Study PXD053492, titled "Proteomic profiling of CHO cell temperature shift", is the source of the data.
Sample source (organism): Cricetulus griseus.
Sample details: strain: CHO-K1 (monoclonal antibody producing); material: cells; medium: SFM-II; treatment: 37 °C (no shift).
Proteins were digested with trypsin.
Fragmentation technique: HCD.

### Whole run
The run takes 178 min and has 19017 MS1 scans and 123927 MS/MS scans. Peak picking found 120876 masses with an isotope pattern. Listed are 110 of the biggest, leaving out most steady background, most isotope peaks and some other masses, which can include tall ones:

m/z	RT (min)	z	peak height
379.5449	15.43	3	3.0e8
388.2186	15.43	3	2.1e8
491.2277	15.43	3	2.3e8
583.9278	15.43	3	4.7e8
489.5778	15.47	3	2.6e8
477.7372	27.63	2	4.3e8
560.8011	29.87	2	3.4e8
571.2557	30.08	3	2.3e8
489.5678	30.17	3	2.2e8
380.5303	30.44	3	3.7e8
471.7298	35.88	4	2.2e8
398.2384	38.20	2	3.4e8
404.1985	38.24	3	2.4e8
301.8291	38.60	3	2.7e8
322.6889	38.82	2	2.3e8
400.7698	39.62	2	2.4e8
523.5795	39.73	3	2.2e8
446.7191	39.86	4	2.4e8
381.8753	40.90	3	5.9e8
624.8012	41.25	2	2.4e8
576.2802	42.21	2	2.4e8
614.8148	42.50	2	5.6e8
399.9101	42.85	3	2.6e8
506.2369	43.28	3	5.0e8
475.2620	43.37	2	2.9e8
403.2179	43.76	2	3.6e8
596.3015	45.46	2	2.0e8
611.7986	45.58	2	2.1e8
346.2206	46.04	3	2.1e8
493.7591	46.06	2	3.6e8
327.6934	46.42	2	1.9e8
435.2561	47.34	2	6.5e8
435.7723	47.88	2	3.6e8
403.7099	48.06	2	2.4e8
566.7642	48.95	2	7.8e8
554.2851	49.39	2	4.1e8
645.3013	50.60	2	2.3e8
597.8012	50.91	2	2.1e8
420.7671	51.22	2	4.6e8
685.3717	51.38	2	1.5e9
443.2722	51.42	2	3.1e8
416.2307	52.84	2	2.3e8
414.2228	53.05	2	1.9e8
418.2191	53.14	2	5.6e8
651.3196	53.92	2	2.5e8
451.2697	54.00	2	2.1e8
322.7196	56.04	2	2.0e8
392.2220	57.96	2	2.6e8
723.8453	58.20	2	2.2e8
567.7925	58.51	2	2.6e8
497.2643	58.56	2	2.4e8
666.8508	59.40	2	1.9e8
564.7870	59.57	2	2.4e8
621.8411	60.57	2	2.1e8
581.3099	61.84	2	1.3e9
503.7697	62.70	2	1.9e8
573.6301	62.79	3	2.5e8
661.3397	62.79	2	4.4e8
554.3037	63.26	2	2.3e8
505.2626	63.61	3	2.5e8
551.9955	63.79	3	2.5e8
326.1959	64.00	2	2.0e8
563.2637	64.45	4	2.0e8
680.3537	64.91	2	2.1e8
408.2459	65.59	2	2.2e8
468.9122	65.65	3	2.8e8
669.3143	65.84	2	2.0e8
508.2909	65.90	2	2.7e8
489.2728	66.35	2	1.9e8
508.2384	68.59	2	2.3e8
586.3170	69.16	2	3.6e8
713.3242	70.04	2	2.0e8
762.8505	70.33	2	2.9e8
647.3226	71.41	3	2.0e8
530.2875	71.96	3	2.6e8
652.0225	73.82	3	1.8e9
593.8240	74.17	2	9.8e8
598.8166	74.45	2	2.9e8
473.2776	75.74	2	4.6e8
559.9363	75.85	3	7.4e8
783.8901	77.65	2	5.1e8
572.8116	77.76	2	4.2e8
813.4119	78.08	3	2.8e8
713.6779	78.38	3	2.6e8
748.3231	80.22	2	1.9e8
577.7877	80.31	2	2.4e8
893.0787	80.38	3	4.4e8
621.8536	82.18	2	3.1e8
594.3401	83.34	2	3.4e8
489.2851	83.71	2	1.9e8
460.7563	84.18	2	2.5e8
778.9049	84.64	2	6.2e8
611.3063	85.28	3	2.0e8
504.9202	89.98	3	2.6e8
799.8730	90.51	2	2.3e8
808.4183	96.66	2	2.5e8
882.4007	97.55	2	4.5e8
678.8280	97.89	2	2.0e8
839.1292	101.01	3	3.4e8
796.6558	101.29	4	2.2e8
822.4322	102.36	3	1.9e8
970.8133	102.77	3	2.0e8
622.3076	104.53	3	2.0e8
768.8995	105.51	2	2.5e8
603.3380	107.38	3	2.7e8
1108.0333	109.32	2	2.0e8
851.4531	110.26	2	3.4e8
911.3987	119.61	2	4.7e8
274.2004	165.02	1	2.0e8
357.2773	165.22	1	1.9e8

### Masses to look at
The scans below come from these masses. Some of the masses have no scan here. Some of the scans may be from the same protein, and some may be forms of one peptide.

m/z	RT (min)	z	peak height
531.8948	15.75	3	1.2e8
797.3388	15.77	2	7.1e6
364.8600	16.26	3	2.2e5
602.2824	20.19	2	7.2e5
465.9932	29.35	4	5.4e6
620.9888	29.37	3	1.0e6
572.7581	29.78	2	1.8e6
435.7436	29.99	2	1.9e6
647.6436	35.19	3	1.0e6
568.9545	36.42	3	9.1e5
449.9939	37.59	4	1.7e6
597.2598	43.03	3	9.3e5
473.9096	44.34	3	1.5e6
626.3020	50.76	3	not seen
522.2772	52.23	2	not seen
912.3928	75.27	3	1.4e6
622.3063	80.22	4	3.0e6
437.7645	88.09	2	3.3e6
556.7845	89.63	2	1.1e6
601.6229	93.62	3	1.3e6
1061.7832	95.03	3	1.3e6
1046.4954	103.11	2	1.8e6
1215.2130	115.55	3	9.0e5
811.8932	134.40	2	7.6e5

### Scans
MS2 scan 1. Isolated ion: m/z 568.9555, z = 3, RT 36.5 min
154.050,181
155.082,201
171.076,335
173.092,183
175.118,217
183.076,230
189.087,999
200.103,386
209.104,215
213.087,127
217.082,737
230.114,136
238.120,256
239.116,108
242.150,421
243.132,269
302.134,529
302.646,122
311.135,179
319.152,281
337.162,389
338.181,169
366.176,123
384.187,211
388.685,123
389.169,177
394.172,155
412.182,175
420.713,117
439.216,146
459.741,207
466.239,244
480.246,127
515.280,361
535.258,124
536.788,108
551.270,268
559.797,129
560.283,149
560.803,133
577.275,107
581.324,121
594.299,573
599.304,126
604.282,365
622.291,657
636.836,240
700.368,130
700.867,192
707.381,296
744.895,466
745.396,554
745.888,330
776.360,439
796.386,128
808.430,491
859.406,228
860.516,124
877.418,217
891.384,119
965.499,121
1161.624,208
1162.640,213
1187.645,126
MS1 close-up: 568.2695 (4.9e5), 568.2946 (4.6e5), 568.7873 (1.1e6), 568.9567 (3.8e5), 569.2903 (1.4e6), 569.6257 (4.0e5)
Rank 1: SEAQQPVHTKPLSPDA (prob. 85%)
Annotation:
y(3)	302.134
y(4)	389.169
y(6)	599.304
y(9)	965.499
y(11)	1161.624
y(11)++	581.324
y(14)++	744.895
b(2)	217.082
b(8)	877.418
b(8)++	439.216
y(12)-NH3++	636.836
y(13)-H2O++	700.368
y(13)-NH3++	700.867
b(8)-H2O	859.406
a(2)	189.087
int(VHT)	338.181
y(14)++ isotope	745.396

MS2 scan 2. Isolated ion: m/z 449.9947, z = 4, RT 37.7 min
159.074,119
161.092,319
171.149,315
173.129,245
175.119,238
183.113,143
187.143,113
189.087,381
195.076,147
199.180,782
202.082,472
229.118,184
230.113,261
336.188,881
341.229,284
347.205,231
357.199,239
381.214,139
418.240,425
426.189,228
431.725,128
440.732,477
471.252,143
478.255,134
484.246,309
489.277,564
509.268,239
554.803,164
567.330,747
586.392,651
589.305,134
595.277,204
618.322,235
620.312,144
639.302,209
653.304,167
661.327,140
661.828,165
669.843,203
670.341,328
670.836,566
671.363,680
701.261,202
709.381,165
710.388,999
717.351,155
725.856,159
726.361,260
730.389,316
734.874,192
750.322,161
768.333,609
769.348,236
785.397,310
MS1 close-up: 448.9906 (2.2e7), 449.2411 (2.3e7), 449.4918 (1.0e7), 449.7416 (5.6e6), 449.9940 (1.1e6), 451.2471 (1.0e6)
Rank 1: no reliable match
A peptide near this m/z would explain some peaks: RLAPEYEAAATR (3+), giving y(1) 175.119, b(3) 341.229, y(3) 347.205, y(4) 418.240, y(5) 489.277, y(6) 618.322, b(6) 730.389

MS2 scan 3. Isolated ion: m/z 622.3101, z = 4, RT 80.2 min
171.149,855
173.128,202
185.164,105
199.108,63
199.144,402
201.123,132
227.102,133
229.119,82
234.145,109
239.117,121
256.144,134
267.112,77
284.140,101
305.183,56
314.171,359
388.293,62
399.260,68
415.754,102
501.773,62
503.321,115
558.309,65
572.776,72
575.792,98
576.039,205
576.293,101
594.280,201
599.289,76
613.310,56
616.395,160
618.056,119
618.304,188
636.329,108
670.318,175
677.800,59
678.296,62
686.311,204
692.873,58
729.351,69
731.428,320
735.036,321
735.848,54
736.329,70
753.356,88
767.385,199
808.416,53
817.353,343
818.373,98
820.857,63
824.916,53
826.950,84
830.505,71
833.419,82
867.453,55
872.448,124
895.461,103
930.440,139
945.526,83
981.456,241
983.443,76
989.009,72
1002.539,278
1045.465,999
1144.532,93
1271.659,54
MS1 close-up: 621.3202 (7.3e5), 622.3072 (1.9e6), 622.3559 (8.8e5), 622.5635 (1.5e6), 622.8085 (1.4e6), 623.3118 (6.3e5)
Rank 1: WPPEDETSKTEALGDVDLDLKK (prob. 99%)
Annotation:
y(3)	388.293
y(4)	503.321
y(5)	616.395
y(6)	731.428
y(7)	830.505
y(7)++	415.754
y(8)	945.526
y(9)	1002.539
y(9)++	501.773
y(10)++	558.309
y(18)++	989.009
y(20)+++	735.036
y(21)+++	767.385
y(21)++++	575.792
b(2)	284.140
b(12)++	686.311
b(12)-NH3++	677.800
b(18)-H2O++	983.443
a(2)	256.144
parent-NH3++++	618.056
int(EAL)	314.171
y(21)++++ isotope	576.039
y(21)++++ 2nd isotope	576.293
parent-NH3++++ isotope	618.304
b(12)-NH3++ isotope	678.296

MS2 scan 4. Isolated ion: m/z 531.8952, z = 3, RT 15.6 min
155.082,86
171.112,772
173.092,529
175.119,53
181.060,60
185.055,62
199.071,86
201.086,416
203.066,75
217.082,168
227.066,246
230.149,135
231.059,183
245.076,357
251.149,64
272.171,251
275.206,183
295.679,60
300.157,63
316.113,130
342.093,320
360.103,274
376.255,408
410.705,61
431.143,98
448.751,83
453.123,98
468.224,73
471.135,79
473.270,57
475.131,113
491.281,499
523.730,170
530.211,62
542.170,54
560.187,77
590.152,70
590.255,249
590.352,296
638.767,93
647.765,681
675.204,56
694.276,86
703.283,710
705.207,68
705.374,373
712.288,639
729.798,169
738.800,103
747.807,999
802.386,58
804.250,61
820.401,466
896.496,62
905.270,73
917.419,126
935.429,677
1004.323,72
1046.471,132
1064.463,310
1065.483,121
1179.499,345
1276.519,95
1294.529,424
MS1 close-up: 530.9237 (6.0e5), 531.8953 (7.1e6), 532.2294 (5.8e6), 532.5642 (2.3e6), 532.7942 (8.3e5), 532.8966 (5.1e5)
Rank 1: VAEDDEDDDVDTKK (prob. 99%)
Annotation:
y(2)	275.206
y(3)	376.255
y(4)	491.281
y(5)	590.352
y(5)++	295.679
y(6)	705.374
y(7)	820.401
y(7)++	410.705
y(8)	935.429
y(8)++	468.224
y(9)	1064.463
y(10)	1179.499
y(10)++	590.255
y(11)	1294.529
y(11)++	647.765
y(12)++	712.288
y(13)++	747.807
b(2)	171.112
b(3)	300.157
b(5)	530.211
b(9)	1004.323
y(4)-H2O	473.270
y(7)-H2O	802.386
y(8)-H2O	917.419
y(9)-H2O	1046.471
y(9)-H2O++	523.730
y(11)-H2O	1276.519
y(11)-H2O++	638.767
y(12)-H2O++	703.283
y(13)-H2O++	738.800
int(AE-CO)	173.092
int(DT-H2O)	199.071
int(AE)	201.086
int(DD-CO)	203.066
int(DT)	217.082
int(ED-H2O)	227.066
int(TK)	230.149
int(DD)	231.059
int(ED)	245.076
int(AED)	316.113
int(EDD-H2O)	342.093
int(EDD)	360.103
int(AEDD)	431.143
int(DDED)	475.131

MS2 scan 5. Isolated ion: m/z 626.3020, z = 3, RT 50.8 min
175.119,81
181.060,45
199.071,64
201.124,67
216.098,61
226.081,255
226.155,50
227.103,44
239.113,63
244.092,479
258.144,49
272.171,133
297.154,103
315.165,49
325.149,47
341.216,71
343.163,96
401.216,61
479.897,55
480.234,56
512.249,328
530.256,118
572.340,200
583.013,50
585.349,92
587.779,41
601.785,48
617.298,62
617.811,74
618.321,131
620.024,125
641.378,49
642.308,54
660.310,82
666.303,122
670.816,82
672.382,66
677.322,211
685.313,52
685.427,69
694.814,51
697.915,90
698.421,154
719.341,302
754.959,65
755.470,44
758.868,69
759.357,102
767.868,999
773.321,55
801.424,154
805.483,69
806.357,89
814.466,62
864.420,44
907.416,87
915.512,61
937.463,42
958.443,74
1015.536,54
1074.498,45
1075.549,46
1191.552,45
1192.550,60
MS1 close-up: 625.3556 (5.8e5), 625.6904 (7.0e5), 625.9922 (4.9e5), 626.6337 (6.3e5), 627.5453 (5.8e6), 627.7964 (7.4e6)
Rank 1: ENVPPGPEVC[+57.0215]ISHQEGK (prob. 90%)
Annotation:
y(6)	685.313
y(8)	958.443
y(11)++	642.308
y(12)++	670.816
y(13)++	719.341
y(14)++	767.868
y(14)+++	512.249
b(2)	244.092
b(3)	343.163
b(11)	1192.550
y(14)-H2O++	758.868
y(14)-NH3++	759.357
b(2)-H2O	226.081
b(3)-H2O	325.149
a(2)	216.098
a(3)	315.165
int(IS)	201.124
int(PE)	227.103

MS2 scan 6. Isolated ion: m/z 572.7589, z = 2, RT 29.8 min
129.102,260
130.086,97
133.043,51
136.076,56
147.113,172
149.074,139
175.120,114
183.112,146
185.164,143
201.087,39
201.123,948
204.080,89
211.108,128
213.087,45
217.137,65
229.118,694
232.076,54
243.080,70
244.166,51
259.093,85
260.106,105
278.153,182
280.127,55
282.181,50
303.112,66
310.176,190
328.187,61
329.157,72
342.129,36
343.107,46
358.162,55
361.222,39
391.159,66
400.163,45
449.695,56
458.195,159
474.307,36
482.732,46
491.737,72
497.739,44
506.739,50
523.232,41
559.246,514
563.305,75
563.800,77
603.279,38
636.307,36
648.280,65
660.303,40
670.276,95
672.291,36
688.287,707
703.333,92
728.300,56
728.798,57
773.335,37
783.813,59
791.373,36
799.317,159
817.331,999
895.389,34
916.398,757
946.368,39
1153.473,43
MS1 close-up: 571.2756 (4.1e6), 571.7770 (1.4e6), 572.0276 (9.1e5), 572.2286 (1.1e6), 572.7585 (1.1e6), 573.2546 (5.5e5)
Rank 1: EVVEETEN[-17.0265]GR (prob. 70%)
Annotation:
y(1)	175.120
y(3)	329.157
y(4)	458.195
y(5)	559.246
y(5)++	280.127
y(6)	688.287
y(7)	817.331
y(8)	916.398
b(2)	229.118
b(3)	328.187
y(6)-H2O	670.276
y(7)-H2O	799.317
y(7)-H2O++	400.163
y(8)-H2O++	449.695
b(2)-H2O	211.108
b(3)-H2O	310.176
a(2)	201.123
int(EE)	259.093
int(VEE)	358.162

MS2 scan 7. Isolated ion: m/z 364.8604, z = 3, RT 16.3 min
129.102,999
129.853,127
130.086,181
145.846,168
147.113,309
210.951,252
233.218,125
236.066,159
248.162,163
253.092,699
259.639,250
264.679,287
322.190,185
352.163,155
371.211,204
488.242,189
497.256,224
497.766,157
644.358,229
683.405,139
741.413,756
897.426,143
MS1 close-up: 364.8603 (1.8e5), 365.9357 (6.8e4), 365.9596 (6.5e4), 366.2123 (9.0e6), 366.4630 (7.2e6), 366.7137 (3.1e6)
Rank 1: VDHPPAEVTK (prob. 99%)
Annotation:
y(1)	147.113
y(2)	248.162
y(6)	644.358
y(7)	741.413
y(7)++	371.211
y(9)++	497.256
b(3)	352.163
y(1)-H2O	129.102
y(1)-NH3	130.086
y(9)-H2O++	488.242

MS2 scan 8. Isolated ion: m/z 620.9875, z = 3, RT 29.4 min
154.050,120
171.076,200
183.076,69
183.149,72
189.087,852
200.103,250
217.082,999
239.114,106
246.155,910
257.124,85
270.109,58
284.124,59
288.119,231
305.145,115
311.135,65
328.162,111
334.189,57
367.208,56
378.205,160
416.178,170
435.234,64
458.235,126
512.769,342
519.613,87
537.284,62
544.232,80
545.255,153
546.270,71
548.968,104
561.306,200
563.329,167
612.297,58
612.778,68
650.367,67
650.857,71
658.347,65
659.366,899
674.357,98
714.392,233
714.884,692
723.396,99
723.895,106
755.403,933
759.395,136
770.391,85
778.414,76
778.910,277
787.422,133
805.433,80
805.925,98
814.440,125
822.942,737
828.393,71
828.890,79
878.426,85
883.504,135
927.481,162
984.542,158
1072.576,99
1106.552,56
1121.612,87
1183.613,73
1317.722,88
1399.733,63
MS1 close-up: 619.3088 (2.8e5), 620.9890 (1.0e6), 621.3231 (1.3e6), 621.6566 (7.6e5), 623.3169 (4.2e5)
Relative to scan 1, this peptide measures about 156.10 Da heavier. Recurring here: that scan's b(2). Moved by the same mass, divided by the ion's charge: that scan's y(3) to 458.235 (y(4) here), y(6) to 755.403 (y(7) here), y(9) to 1121.612 (y(10) here), y(11) to 1317.722 (y(12) here), y(11)++ to 659.366 (y(12)++ here).
Rank 1: SEAQQPVHTKPLSPDAR (prob. 99%)
Annotation:
y(2)	246.155
y(4)	458.235
y(6)	658.347
y(7)	755.403
y(7)++	378.205
y(8)	883.504
y(9)	984.542
y(10)	1121.612
y(10)++	561.306
y(12)	1317.722
y(12)++	659.366
y(13)++	723.396
y(14)++	787.422
y(15)++	822.942
y(15)+++	548.968
b(2)	217.082
b(3)	288.119
b(4)	416.178
b(5)	544.232
b(10)	1106.552
y(12)-H2O++	650.367
y(12)-NH3++	650.857
y(13)-H2O++	714.392
y(13)-NH3++	714.884
y(14)-H2O++	778.414
y(14)-NH3++	778.910
b(3)-H2O	270.109
a(2)	189.087
int(AQ)	200.103
int(HT)	239.114
int(QQ)	257.124
int(PDA)	284.124
int(AQQ)	328.162
int(PVH)	334.189
int(HTK)	367.208
int(PVHT)	435.234
int(PVHTK)	563.329
y(13)++ isotope	723.895

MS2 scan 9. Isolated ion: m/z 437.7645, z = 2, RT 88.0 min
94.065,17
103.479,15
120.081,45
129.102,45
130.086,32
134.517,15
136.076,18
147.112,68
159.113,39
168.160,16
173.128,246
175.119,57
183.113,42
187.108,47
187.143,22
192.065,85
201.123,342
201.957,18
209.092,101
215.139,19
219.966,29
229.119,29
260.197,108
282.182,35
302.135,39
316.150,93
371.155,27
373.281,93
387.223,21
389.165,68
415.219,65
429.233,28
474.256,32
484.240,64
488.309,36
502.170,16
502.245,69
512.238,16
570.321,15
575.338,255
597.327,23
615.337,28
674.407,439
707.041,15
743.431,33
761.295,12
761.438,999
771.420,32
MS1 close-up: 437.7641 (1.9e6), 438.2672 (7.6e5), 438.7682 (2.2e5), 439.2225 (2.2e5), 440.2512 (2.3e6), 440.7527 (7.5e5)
Rank 1: ISVSDLLK (prob. 99%)
Annotation:
y(1)	147.112
y(2)	260.197
y(3)	373.281
y(4)	488.309
y(5)	575.338
y(6)	674.407
y(7)	761.438
b(2)	201.123
b(4)	387.223
b(5)	502.245
b(6)	615.337
y(1)-H2O	129.102
y(1)-NH3	130.086
y(7)-H2O	743.431
b(2)-H2O	183.113
b(3)-H2O	282.182
b(5)-H2O	484.240
b(6)-H2O	597.327
a(2)	173.128
a(5)	474.256
int(SV-CO)	159.113
int(SV)	187.108
int(DL)	229.119
int(VSD)	302.135
int(SDL)	316.150
int(SVSD)	389.165
int(VSDL)	415.219
int(SDLL)	429.233

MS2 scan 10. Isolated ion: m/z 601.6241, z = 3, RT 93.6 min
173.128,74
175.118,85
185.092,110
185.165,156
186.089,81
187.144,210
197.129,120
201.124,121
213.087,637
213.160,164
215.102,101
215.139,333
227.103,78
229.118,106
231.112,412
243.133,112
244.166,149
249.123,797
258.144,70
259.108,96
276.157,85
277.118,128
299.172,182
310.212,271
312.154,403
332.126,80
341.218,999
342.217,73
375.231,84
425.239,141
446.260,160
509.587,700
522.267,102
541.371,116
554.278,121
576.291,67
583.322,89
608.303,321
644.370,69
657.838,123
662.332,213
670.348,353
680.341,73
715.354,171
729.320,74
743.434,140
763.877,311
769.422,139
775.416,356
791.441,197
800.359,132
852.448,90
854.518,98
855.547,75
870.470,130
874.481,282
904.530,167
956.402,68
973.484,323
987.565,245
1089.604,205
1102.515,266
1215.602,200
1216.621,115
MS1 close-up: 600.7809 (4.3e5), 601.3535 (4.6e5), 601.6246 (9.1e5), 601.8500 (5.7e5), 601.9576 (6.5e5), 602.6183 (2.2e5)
Rank 1: EFPDVLECTVSHAVEK (prob. 99%)
Annotation:
y(2)	276.157
y(3)	375.231
y(4)	446.260
y(5)	583.322
y(6)	670.348
y(7)	769.422
y(8)	870.470
y(9)	973.484
y(10)	1102.515
y(11)	1215.602
y(11)++	608.303
y(12)++	657.838
y(13)++	715.354
y(14)++	763.877
y(14)+++	509.587
b(2)	277.118
y(2)-H2O	258.144
y(8)-H2O	852.448
b(2)-H2O	259.108
a(2)	249.123
int(PDV)	312.154
int(PDVL)	425.239
int(PDVLE)	554.278

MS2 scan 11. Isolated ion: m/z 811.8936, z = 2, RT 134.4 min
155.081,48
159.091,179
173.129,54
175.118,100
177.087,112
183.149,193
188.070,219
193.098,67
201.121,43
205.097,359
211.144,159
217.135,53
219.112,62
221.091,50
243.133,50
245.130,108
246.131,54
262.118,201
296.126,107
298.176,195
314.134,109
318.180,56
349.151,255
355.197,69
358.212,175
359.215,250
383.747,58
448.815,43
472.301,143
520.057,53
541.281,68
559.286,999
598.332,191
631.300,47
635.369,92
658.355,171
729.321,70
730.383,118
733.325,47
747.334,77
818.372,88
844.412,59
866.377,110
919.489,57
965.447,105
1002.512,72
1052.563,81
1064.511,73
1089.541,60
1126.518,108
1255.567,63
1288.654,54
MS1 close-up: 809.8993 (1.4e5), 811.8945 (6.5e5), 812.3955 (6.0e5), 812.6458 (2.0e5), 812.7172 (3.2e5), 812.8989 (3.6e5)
Rank 1: [+42.0106]-LSSSLQC[+57.0215]VFTGPER (prob. 35%)
Annotation:
y(1)	175.118
y(5)	559.286
y(8)	965.447
b(2)	243.133
b(7)	818.372
b(9)	1064.511
y(5)-H2O	541.281

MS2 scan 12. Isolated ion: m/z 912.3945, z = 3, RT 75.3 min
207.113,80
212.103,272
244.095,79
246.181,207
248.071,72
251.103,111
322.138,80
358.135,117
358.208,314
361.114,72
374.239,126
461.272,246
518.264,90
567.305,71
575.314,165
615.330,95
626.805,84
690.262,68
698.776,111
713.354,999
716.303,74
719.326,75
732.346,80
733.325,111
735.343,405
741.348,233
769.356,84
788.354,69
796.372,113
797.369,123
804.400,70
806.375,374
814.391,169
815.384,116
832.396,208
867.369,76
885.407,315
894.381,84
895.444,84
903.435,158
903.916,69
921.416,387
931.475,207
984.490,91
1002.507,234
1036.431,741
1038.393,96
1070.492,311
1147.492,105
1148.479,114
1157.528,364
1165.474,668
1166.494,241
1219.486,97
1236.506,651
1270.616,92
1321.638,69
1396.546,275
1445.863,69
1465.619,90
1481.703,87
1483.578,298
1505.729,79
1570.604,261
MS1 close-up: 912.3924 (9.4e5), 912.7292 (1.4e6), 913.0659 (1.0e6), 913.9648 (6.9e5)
Rank 1: VSTTENSLVAYSSC[+57.0215]AEDDAC[+57.0215]NSQVK (prob. 99%)
Annotation:
y(2)	246.181
y(3)	374.239
y(4)	461.272
y(5)	575.314
y(6)	735.343
y(7)	806.375
y(8)	921.416
y(9)	1036.431
y(10)	1165.474
y(11)	1236.506
y(12)	1396.546
y(12)++	698.776
y(13)	1483.578
y(14)	1570.604
b(7)	719.326
b(8)	832.396
b(9)	931.475
b(10)	1002.507
y(11)-NH3	1219.486
y(12)-NH3++	690.262
b(8)-H2O	814.391
b(8)-NH3	815.384
b(10)-H2O	984.490
b(13)-H2O	1321.638
int(SC[+57.0215])	248.071
int(YS)	251.103
int(AYS)	322.138
int(C[+57.0215]AE)	361.114

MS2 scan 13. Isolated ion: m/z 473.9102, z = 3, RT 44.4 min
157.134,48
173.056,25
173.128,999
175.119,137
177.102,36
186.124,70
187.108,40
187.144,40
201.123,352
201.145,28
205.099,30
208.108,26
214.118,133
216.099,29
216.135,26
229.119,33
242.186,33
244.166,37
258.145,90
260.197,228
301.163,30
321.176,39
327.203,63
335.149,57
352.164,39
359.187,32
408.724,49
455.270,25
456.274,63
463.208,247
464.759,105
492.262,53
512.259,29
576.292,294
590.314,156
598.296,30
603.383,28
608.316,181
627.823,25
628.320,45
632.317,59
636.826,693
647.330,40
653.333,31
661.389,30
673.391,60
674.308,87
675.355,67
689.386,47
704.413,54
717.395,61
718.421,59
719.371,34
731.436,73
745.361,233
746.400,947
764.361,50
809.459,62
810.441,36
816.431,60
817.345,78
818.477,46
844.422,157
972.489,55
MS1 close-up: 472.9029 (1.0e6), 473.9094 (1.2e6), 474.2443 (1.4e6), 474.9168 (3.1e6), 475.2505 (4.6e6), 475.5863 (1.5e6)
Rank 1: FGSRPEAVIQC[+57.0215]R (prob. 99%)
Annotation:
y(1)	175.119
y(2)	335.149
y(3)	463.208
y(4)	576.292
y(5)	675.355
y(6)	746.400
y(8)	972.489
y(10)++	608.316
y(11)++	636.826
b(2)	205.099
b(7)	745.361
b(8)	844.422
y(11)-H2O++	627.823
y(11)-NH3++	628.320
a(2)	177.102
a(8)	816.431
int(GSR)	301.163

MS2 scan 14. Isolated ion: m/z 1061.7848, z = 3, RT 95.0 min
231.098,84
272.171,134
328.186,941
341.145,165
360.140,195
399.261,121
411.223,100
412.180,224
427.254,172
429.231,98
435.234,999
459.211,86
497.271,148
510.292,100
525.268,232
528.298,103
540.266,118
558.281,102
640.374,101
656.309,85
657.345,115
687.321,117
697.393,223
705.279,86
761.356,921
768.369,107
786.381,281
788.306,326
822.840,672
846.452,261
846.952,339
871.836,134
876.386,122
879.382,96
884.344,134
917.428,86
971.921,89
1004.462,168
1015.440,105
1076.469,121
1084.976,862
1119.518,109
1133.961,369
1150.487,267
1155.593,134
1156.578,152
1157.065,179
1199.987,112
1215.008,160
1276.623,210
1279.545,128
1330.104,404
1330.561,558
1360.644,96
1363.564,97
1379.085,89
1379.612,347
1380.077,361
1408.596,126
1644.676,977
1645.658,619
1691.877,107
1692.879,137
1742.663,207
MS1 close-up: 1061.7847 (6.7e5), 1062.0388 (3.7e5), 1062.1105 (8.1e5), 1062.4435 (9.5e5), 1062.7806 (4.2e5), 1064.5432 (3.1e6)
Rank 1: VDIVTEEMPENALPS[+79.9663]DEDDKDPNDPYR (prob. 95%)
Annotation:
y(3)	435.234
y(6)	761.356
y(7)	876.386
y(8)	1004.462
y(9)	1119.518
y(11)	1363.564
y(14)	1742.663
y(14)++	871.836
y(19)++	1133.961
b(3)	328.186
b(4)	427.254
b(5)	528.298
b(6)	657.345
b(7)	786.381
b(8)	917.428
y(14)-H3PO4	1644.676
y(14)-H3PO4++	822.840
y(15)-H3PO4++	879.382
y(17)-H3PO4++	971.921
y(19)-H3PO4++	1084.976
y(20)-H3PO4++	1150.487
y(21)-H3PO4++	1215.008
y(22)-H3PO4++	1279.545
y(24)-H3PO4++	1379.612
b(5)-H2O	510.292
b(7)-H2O	768.369
a(4)	399.261
int(TE)	231.098
int(PEN)	341.145
int(TEE)	360.140
int(PENA)	412.180
int(DIVT)	429.231
int(VTEE)	459.211
int(PENAL)	525.268

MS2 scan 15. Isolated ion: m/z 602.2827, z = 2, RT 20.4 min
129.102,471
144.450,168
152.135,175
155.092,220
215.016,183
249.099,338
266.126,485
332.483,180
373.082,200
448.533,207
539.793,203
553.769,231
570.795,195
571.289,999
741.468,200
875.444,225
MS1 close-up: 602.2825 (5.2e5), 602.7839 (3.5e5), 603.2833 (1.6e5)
Rank 1: not identified

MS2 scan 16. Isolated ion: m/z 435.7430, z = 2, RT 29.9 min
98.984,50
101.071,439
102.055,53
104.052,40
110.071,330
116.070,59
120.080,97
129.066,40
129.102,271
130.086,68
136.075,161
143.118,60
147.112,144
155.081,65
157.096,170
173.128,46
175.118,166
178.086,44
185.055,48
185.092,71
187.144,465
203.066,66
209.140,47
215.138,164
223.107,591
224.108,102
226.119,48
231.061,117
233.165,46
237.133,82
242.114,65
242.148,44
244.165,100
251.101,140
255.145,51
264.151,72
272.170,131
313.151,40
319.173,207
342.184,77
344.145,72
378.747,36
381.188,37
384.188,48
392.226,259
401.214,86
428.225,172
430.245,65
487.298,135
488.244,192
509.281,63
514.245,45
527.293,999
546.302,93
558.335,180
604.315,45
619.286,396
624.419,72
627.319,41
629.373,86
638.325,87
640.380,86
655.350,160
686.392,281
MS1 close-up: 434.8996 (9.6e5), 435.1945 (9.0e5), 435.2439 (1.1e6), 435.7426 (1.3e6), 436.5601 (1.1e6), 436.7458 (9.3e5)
Rank 1: SPGAAGLAAR (prob. 99%)
Annotation:
y(1)	175.118
y(5)	487.298
y(6)	558.335
y(7)	629.373
y(8)	686.392
y(9)++	392.226
b(2)	185.092
b(3)	242.114
b(4)	313.151
b(5)	384.188
a(2)	157.096

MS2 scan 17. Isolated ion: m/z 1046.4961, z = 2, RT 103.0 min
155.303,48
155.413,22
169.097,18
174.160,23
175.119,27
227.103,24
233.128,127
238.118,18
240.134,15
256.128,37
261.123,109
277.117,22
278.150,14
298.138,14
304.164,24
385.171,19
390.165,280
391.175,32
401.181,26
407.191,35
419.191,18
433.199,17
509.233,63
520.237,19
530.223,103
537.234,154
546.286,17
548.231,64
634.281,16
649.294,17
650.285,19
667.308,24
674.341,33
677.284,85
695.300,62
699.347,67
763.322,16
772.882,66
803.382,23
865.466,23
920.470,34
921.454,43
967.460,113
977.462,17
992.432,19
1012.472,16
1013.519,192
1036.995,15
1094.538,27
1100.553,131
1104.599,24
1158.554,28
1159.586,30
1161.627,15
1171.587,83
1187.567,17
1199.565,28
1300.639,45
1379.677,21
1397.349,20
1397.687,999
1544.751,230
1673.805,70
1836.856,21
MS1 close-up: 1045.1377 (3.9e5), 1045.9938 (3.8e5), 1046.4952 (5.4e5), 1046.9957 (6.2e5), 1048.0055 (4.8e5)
Rank 1: SAPYEFPEASPIEQLEER (prob. 99%)
Annotation:
y(1)	175.119
y(2)	304.164
y(3)	433.199
y(4)	546.286
y(5)	674.341
y(6)	803.382
y(8)	1013.519
y(9)	1100.553
y(10)	1171.587
y(11)	1300.639
y(12)	1397.687
y(12)++	699.347
y(13)	1544.751
y(13)++	772.882
y(14)	1673.805
y(15)	1836.856
y(16)++	967.460
b(3)	256.128
b(4)	419.191
b(5)	548.231
b(6)	695.300
b(9)	992.432
y(12)-H2O	1379.677
b(3)-H2O	238.118
b(4)-H2O	401.181
b(5)-H2O	530.223
b(6)-H2O	677.284
a(5)	520.237
a(6)	667.308
int(AP)	169.097
int(PE)	227.103
int(PY-CO)	233.128
int(PY)	261.123
int(EF)	277.117
int(PEA)	298.138
int(PEAS)	385.171
int(PYE)	390.165
int(PYEF)	537.234
int(PYEFP)	634.281
int(PYEFPE)	763.322

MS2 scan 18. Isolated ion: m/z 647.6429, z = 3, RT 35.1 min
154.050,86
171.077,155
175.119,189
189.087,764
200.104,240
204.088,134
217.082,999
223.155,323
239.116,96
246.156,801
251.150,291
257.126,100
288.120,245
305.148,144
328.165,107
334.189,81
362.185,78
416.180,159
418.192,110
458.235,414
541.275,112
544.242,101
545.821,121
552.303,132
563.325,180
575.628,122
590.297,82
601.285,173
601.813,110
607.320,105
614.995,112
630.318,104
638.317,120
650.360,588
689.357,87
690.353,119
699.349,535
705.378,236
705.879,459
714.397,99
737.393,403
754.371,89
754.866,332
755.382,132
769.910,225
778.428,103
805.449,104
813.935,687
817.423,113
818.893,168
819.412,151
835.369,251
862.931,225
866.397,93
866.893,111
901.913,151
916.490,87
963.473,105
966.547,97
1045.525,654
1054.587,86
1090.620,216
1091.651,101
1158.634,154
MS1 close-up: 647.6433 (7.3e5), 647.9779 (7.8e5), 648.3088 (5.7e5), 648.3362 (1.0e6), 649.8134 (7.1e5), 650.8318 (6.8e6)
Relative to scan 8, this peptide measures about 79.97 Da heavier. Recurring here: that scan's b(2), b(3), b(4), b(5), y(2) and y(4). Shifted by that mass, divided by the ion's charge: scan 8's y(7) to 835.369, y(7)++ to 418.192, y(8) to 963.473, y(10)++ to 601.285, y(12)++ to 699.349.
Rank 1: SEAQQPVHTKPLS[+79.9663]PDAR (prob. 98%)
Annotation:
y(1)	175.119
y(2)	246.156
y(4)	458.235
y(7)	835.369
y(7)++	418.192
y(8)	963.473
y(10)++	601.285
y(12)++	699.349
y(15)++	862.931
b(2)	217.082
b(3)	288.120
b(4)	416.180
b(5)	544.242
y(7)-H3PO4	737.393
y(9)-H3PO4	966.547
y(10)-H3PO4++	552.303
y(12)-H3PO4++	650.360
y(12)-H2O++	690.353
y(13)-H3PO4++	714.397
y(13)-H2O++	754.371
y(13)-NH3++	754.866
y(14)-H3PO4++	778.428
y(14)-NH3++	818.893
y(15)-H3PO4++	813.935
a(2)	189.087
parent-H3PO4+++	614.995
int(AQ)	200.104
int(HT)	239.116
int(QQ)	257.126
int(PVH)	334.189

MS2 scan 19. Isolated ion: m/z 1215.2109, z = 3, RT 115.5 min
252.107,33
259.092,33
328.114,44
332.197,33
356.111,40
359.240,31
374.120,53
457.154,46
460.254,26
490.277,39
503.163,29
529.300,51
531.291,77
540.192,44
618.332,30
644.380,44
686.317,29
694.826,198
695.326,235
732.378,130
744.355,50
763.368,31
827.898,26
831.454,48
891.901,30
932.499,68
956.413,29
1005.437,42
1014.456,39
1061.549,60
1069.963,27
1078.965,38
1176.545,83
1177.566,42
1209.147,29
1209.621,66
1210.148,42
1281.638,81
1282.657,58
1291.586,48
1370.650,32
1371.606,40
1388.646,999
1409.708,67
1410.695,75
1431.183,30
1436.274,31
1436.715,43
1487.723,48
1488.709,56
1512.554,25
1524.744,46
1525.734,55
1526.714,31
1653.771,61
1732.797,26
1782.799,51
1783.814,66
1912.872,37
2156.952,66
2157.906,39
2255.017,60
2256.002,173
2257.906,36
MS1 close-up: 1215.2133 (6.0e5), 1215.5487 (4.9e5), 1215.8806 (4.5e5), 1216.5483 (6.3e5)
Rank 1: AFLQAILEHEEQ[+0.9840]DEEEDEVPDDETVNQMIAR (prob. 70%); AFLQAILEHEEQDEEEDEVPDDETVNQMIAR via the M+1 peak (prob. 15%)
The 1 Da shift has two readings: isotope or deamidation.
Annotation under the best match:
y(3)	359.240
y(4)	490.277
y(5)	618.332
y(6)	732.378
y(7)	831.454
y(8)	932.499
y(9)	1061.549
y(10)	1176.545
y(11)	1291.586
y(12)	1388.646
y(12)++	694.826
y(13)	1487.723
y(13)++	744.355
b(3)	332.197
b(4)	460.254
b(5)	531.291
b(6)	644.380
b(11)	1281.638
b(12)	1410.695
b(13)	1525.734
b(13)++	763.368
b(14)++	827.898
b(15)	1783.814
b(16)	1912.872
b(17)++	1014.456
b(18)	2156.952
b(18)++	1078.965
b(19)	2256.002
y(12)-H2O	1370.650
y(12)-NH3	1371.606
y(12)-NH3++	686.317
b(17)-H2O++	1005.437
b(18)-H2O++	1069.963
int(EE)	259.092
int(PDD)	328.114
int(EQ[+0.9840]D-H2O)	356.111
int(EQ[+0.9840]D)	374.120
int(PDDE)	457.154
int(EEQ[+0.9840]D)	503.163
y(12)++ isotope	695.326

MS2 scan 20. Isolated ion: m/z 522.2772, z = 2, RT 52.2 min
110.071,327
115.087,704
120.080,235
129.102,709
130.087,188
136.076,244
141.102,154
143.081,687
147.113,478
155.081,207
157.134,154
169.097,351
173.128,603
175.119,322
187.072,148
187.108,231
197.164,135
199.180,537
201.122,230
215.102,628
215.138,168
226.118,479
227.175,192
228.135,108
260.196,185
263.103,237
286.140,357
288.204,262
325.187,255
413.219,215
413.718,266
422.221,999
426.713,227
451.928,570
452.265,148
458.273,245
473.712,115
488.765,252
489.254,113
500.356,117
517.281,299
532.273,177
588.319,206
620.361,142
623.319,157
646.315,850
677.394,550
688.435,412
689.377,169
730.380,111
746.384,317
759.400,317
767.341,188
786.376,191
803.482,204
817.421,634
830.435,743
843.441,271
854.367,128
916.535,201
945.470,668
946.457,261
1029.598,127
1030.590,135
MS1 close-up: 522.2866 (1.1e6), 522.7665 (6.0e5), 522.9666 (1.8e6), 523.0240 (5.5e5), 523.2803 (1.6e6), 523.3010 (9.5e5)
Rank 1: SLPGTAPC[+57.0215]LK (prob. 99%)
Annotation:
y(1)	147.113
y(2)	260.196
y(4)	517.281
y(5)	588.319
y(6)	689.377
y(7)	746.384
y(8)	843.441
y(8)++	422.221
b(2)	201.122
y(1)-H2O	129.102
y(1)-NH3	130.087
y(8)-H2O++	413.219
y(8)-NH3++	413.718
a(2)	173.128

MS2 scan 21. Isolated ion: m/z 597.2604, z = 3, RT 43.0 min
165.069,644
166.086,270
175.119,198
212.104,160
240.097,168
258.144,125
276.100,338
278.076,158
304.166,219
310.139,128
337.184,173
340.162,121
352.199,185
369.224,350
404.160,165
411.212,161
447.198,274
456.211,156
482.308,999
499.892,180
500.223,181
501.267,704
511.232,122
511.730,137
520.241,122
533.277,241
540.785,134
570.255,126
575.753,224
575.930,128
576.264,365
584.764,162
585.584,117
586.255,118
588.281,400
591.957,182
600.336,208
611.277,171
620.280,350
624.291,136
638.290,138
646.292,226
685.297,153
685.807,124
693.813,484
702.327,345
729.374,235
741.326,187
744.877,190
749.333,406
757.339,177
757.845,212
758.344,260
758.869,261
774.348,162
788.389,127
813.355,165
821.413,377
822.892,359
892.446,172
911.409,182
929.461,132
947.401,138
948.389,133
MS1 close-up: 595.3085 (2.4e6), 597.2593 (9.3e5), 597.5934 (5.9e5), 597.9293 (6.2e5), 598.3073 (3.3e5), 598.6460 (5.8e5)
Rank 1: M[+15.9949]QQFAEQHQAQHSGF (prob. 99%)
Annotation:
y(1)	166.086
y(3)	310.139
y(4)	447.198
y(6)	646.292
y(7)	774.348
y(8)	911.409
y(8)++	456.211
y(9)++	520.241
y(10)++	584.764
y(11)++	620.280
y(12)++	693.813
y(13)++	757.845
b(2)	276.100
b(3)	404.160
y(7)-NH3	757.339
y(9)-H2O++	511.232
y(9)-NH3++	511.730
y(10)-H2O++	575.753
y(11)-H2O++	611.277
y(12)-NH3++	685.297
y(13)-NH3++	749.333
y(14)-NH3++	813.355
b(2)-CH4SO	212.104
b(3)-CH4SO	340.162
parent-CH4SO+++	575.930
y(13)++ isotope	758.344

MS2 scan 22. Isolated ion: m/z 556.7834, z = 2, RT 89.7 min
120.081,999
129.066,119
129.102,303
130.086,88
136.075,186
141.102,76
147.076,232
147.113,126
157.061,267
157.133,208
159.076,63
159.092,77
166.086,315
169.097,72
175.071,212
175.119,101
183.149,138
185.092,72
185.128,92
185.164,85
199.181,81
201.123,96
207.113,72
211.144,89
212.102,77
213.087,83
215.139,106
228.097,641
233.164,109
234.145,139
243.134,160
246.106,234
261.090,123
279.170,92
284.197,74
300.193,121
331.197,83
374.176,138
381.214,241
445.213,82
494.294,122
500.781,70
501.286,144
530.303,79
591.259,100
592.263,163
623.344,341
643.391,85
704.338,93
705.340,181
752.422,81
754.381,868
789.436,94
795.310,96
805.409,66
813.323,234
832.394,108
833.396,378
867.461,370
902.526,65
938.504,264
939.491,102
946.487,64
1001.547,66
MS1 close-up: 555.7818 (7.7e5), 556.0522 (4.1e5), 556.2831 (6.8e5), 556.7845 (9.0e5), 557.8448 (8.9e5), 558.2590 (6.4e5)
Rank 1: SSAIMEIFSK (prob. 99%)
Annotation:
y(1)	147.113
y(2)	234.145
y(3)	381.214
y(4)	494.294
y(5)	623.344
y(6)	754.381
y(7)	867.461
y(8)	938.504
b(2)	175.071
b(3)	246.106
y(1)-H2O	129.102
y(1)-NH3	130.086
b(2)-H2O	157.061
b(3)-H2O	228.097
a(2)	147.076
int(AI-CO)	157.133
int(SA)	159.076
int(AI)	185.128
int(EI-CO)	215.139
int(EI)	243.134
int(ME)	261.090
int(IME)	374.176
int(AIME)	445.213
immonium F	120.081

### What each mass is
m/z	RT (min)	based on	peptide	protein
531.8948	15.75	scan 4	VAEDDEDDDVDTKK	Ptma
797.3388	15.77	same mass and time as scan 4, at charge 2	VAEDDEDDDVDTKK	Ptma
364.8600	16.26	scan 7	VDHPPAEVTK	Lima1
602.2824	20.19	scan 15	unknown	-
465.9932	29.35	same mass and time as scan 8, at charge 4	SEAQQPVHTKPLSPDAR	Lima1
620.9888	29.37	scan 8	SEAQQPVHTKPLSPDAR	Lima1
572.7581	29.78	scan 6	EVVEETEN[-17.0265]GR (uncertain)	Ptma, if the peptide is right
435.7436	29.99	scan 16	SPGAAGLAAR	Hs1bp3
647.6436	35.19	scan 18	SEAQQPVHTKPLS[+79.9663]PDAR	Lima1
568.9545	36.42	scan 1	SEAQQPVHTKPLSPDA	Lima1
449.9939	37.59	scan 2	unknown	-
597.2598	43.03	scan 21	M[+15.9949]QQFAEQHQAQHSGF	Ndufv1
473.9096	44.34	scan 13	FGSRPEAVIQC[+57.0215]R	Lima1
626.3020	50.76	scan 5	ENVPPGPEVC[+57.0215]ISHQEGK	Lima1
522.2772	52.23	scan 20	SLPGTAPC[+57.0215]LK	AMP deaminase (A0A061IID6)
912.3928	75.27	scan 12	VSTTENSLVAYSSC[+57.0215]AEDDAC[+57.0215]NSQVK	Lima1
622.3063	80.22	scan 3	WPPEDETSKTEALGDVDLDLKK	Lima1
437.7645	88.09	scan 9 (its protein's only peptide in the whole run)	ISVSDLLK	Cd47 (rests on one peptide)
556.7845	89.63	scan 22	SSAIMEIFSK	Lima1
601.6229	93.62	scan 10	EFPDVLECTVSHAVEK	Gclm
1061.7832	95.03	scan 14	VDIVTEEMPENALPS[+79.9663]DEDDKDPNDPYR	Ap3d1
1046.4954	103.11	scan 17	SAPYEFPEASPIEQLEER	AMP deaminase (A0A061IID6)
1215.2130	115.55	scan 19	AFLQAILEHEEQ[+0.9840]DEEEDEVPDDETVNQMIAR (uncertain)	Smarca4
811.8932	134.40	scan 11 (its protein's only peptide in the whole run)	[+42.0106]-LSSSLQC[+57.0215]VFTGPER (only a guess)	Voltage-dependent calcium channel subunit alpha-2/delta-1 (G3HPQ3), if the peptide is right (rests on one peptide)

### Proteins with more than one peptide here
- Scans 1, 3, 5, 7, 8, 12, 13, 18 and 22: 8 peptides of LIM domain and actin binding 1 (Lima1, G3HX69). These scans cover residues 31-40, 101-110, 130-141, 307-323, 325-366 and 556-577 of its 759 residues.
- Scans 17 and 20: 2 peptides of AMP deaminase (H671_1g2856, A0A061IID6). These scans cover residues 45-54 and 87-104 of its 835 residues.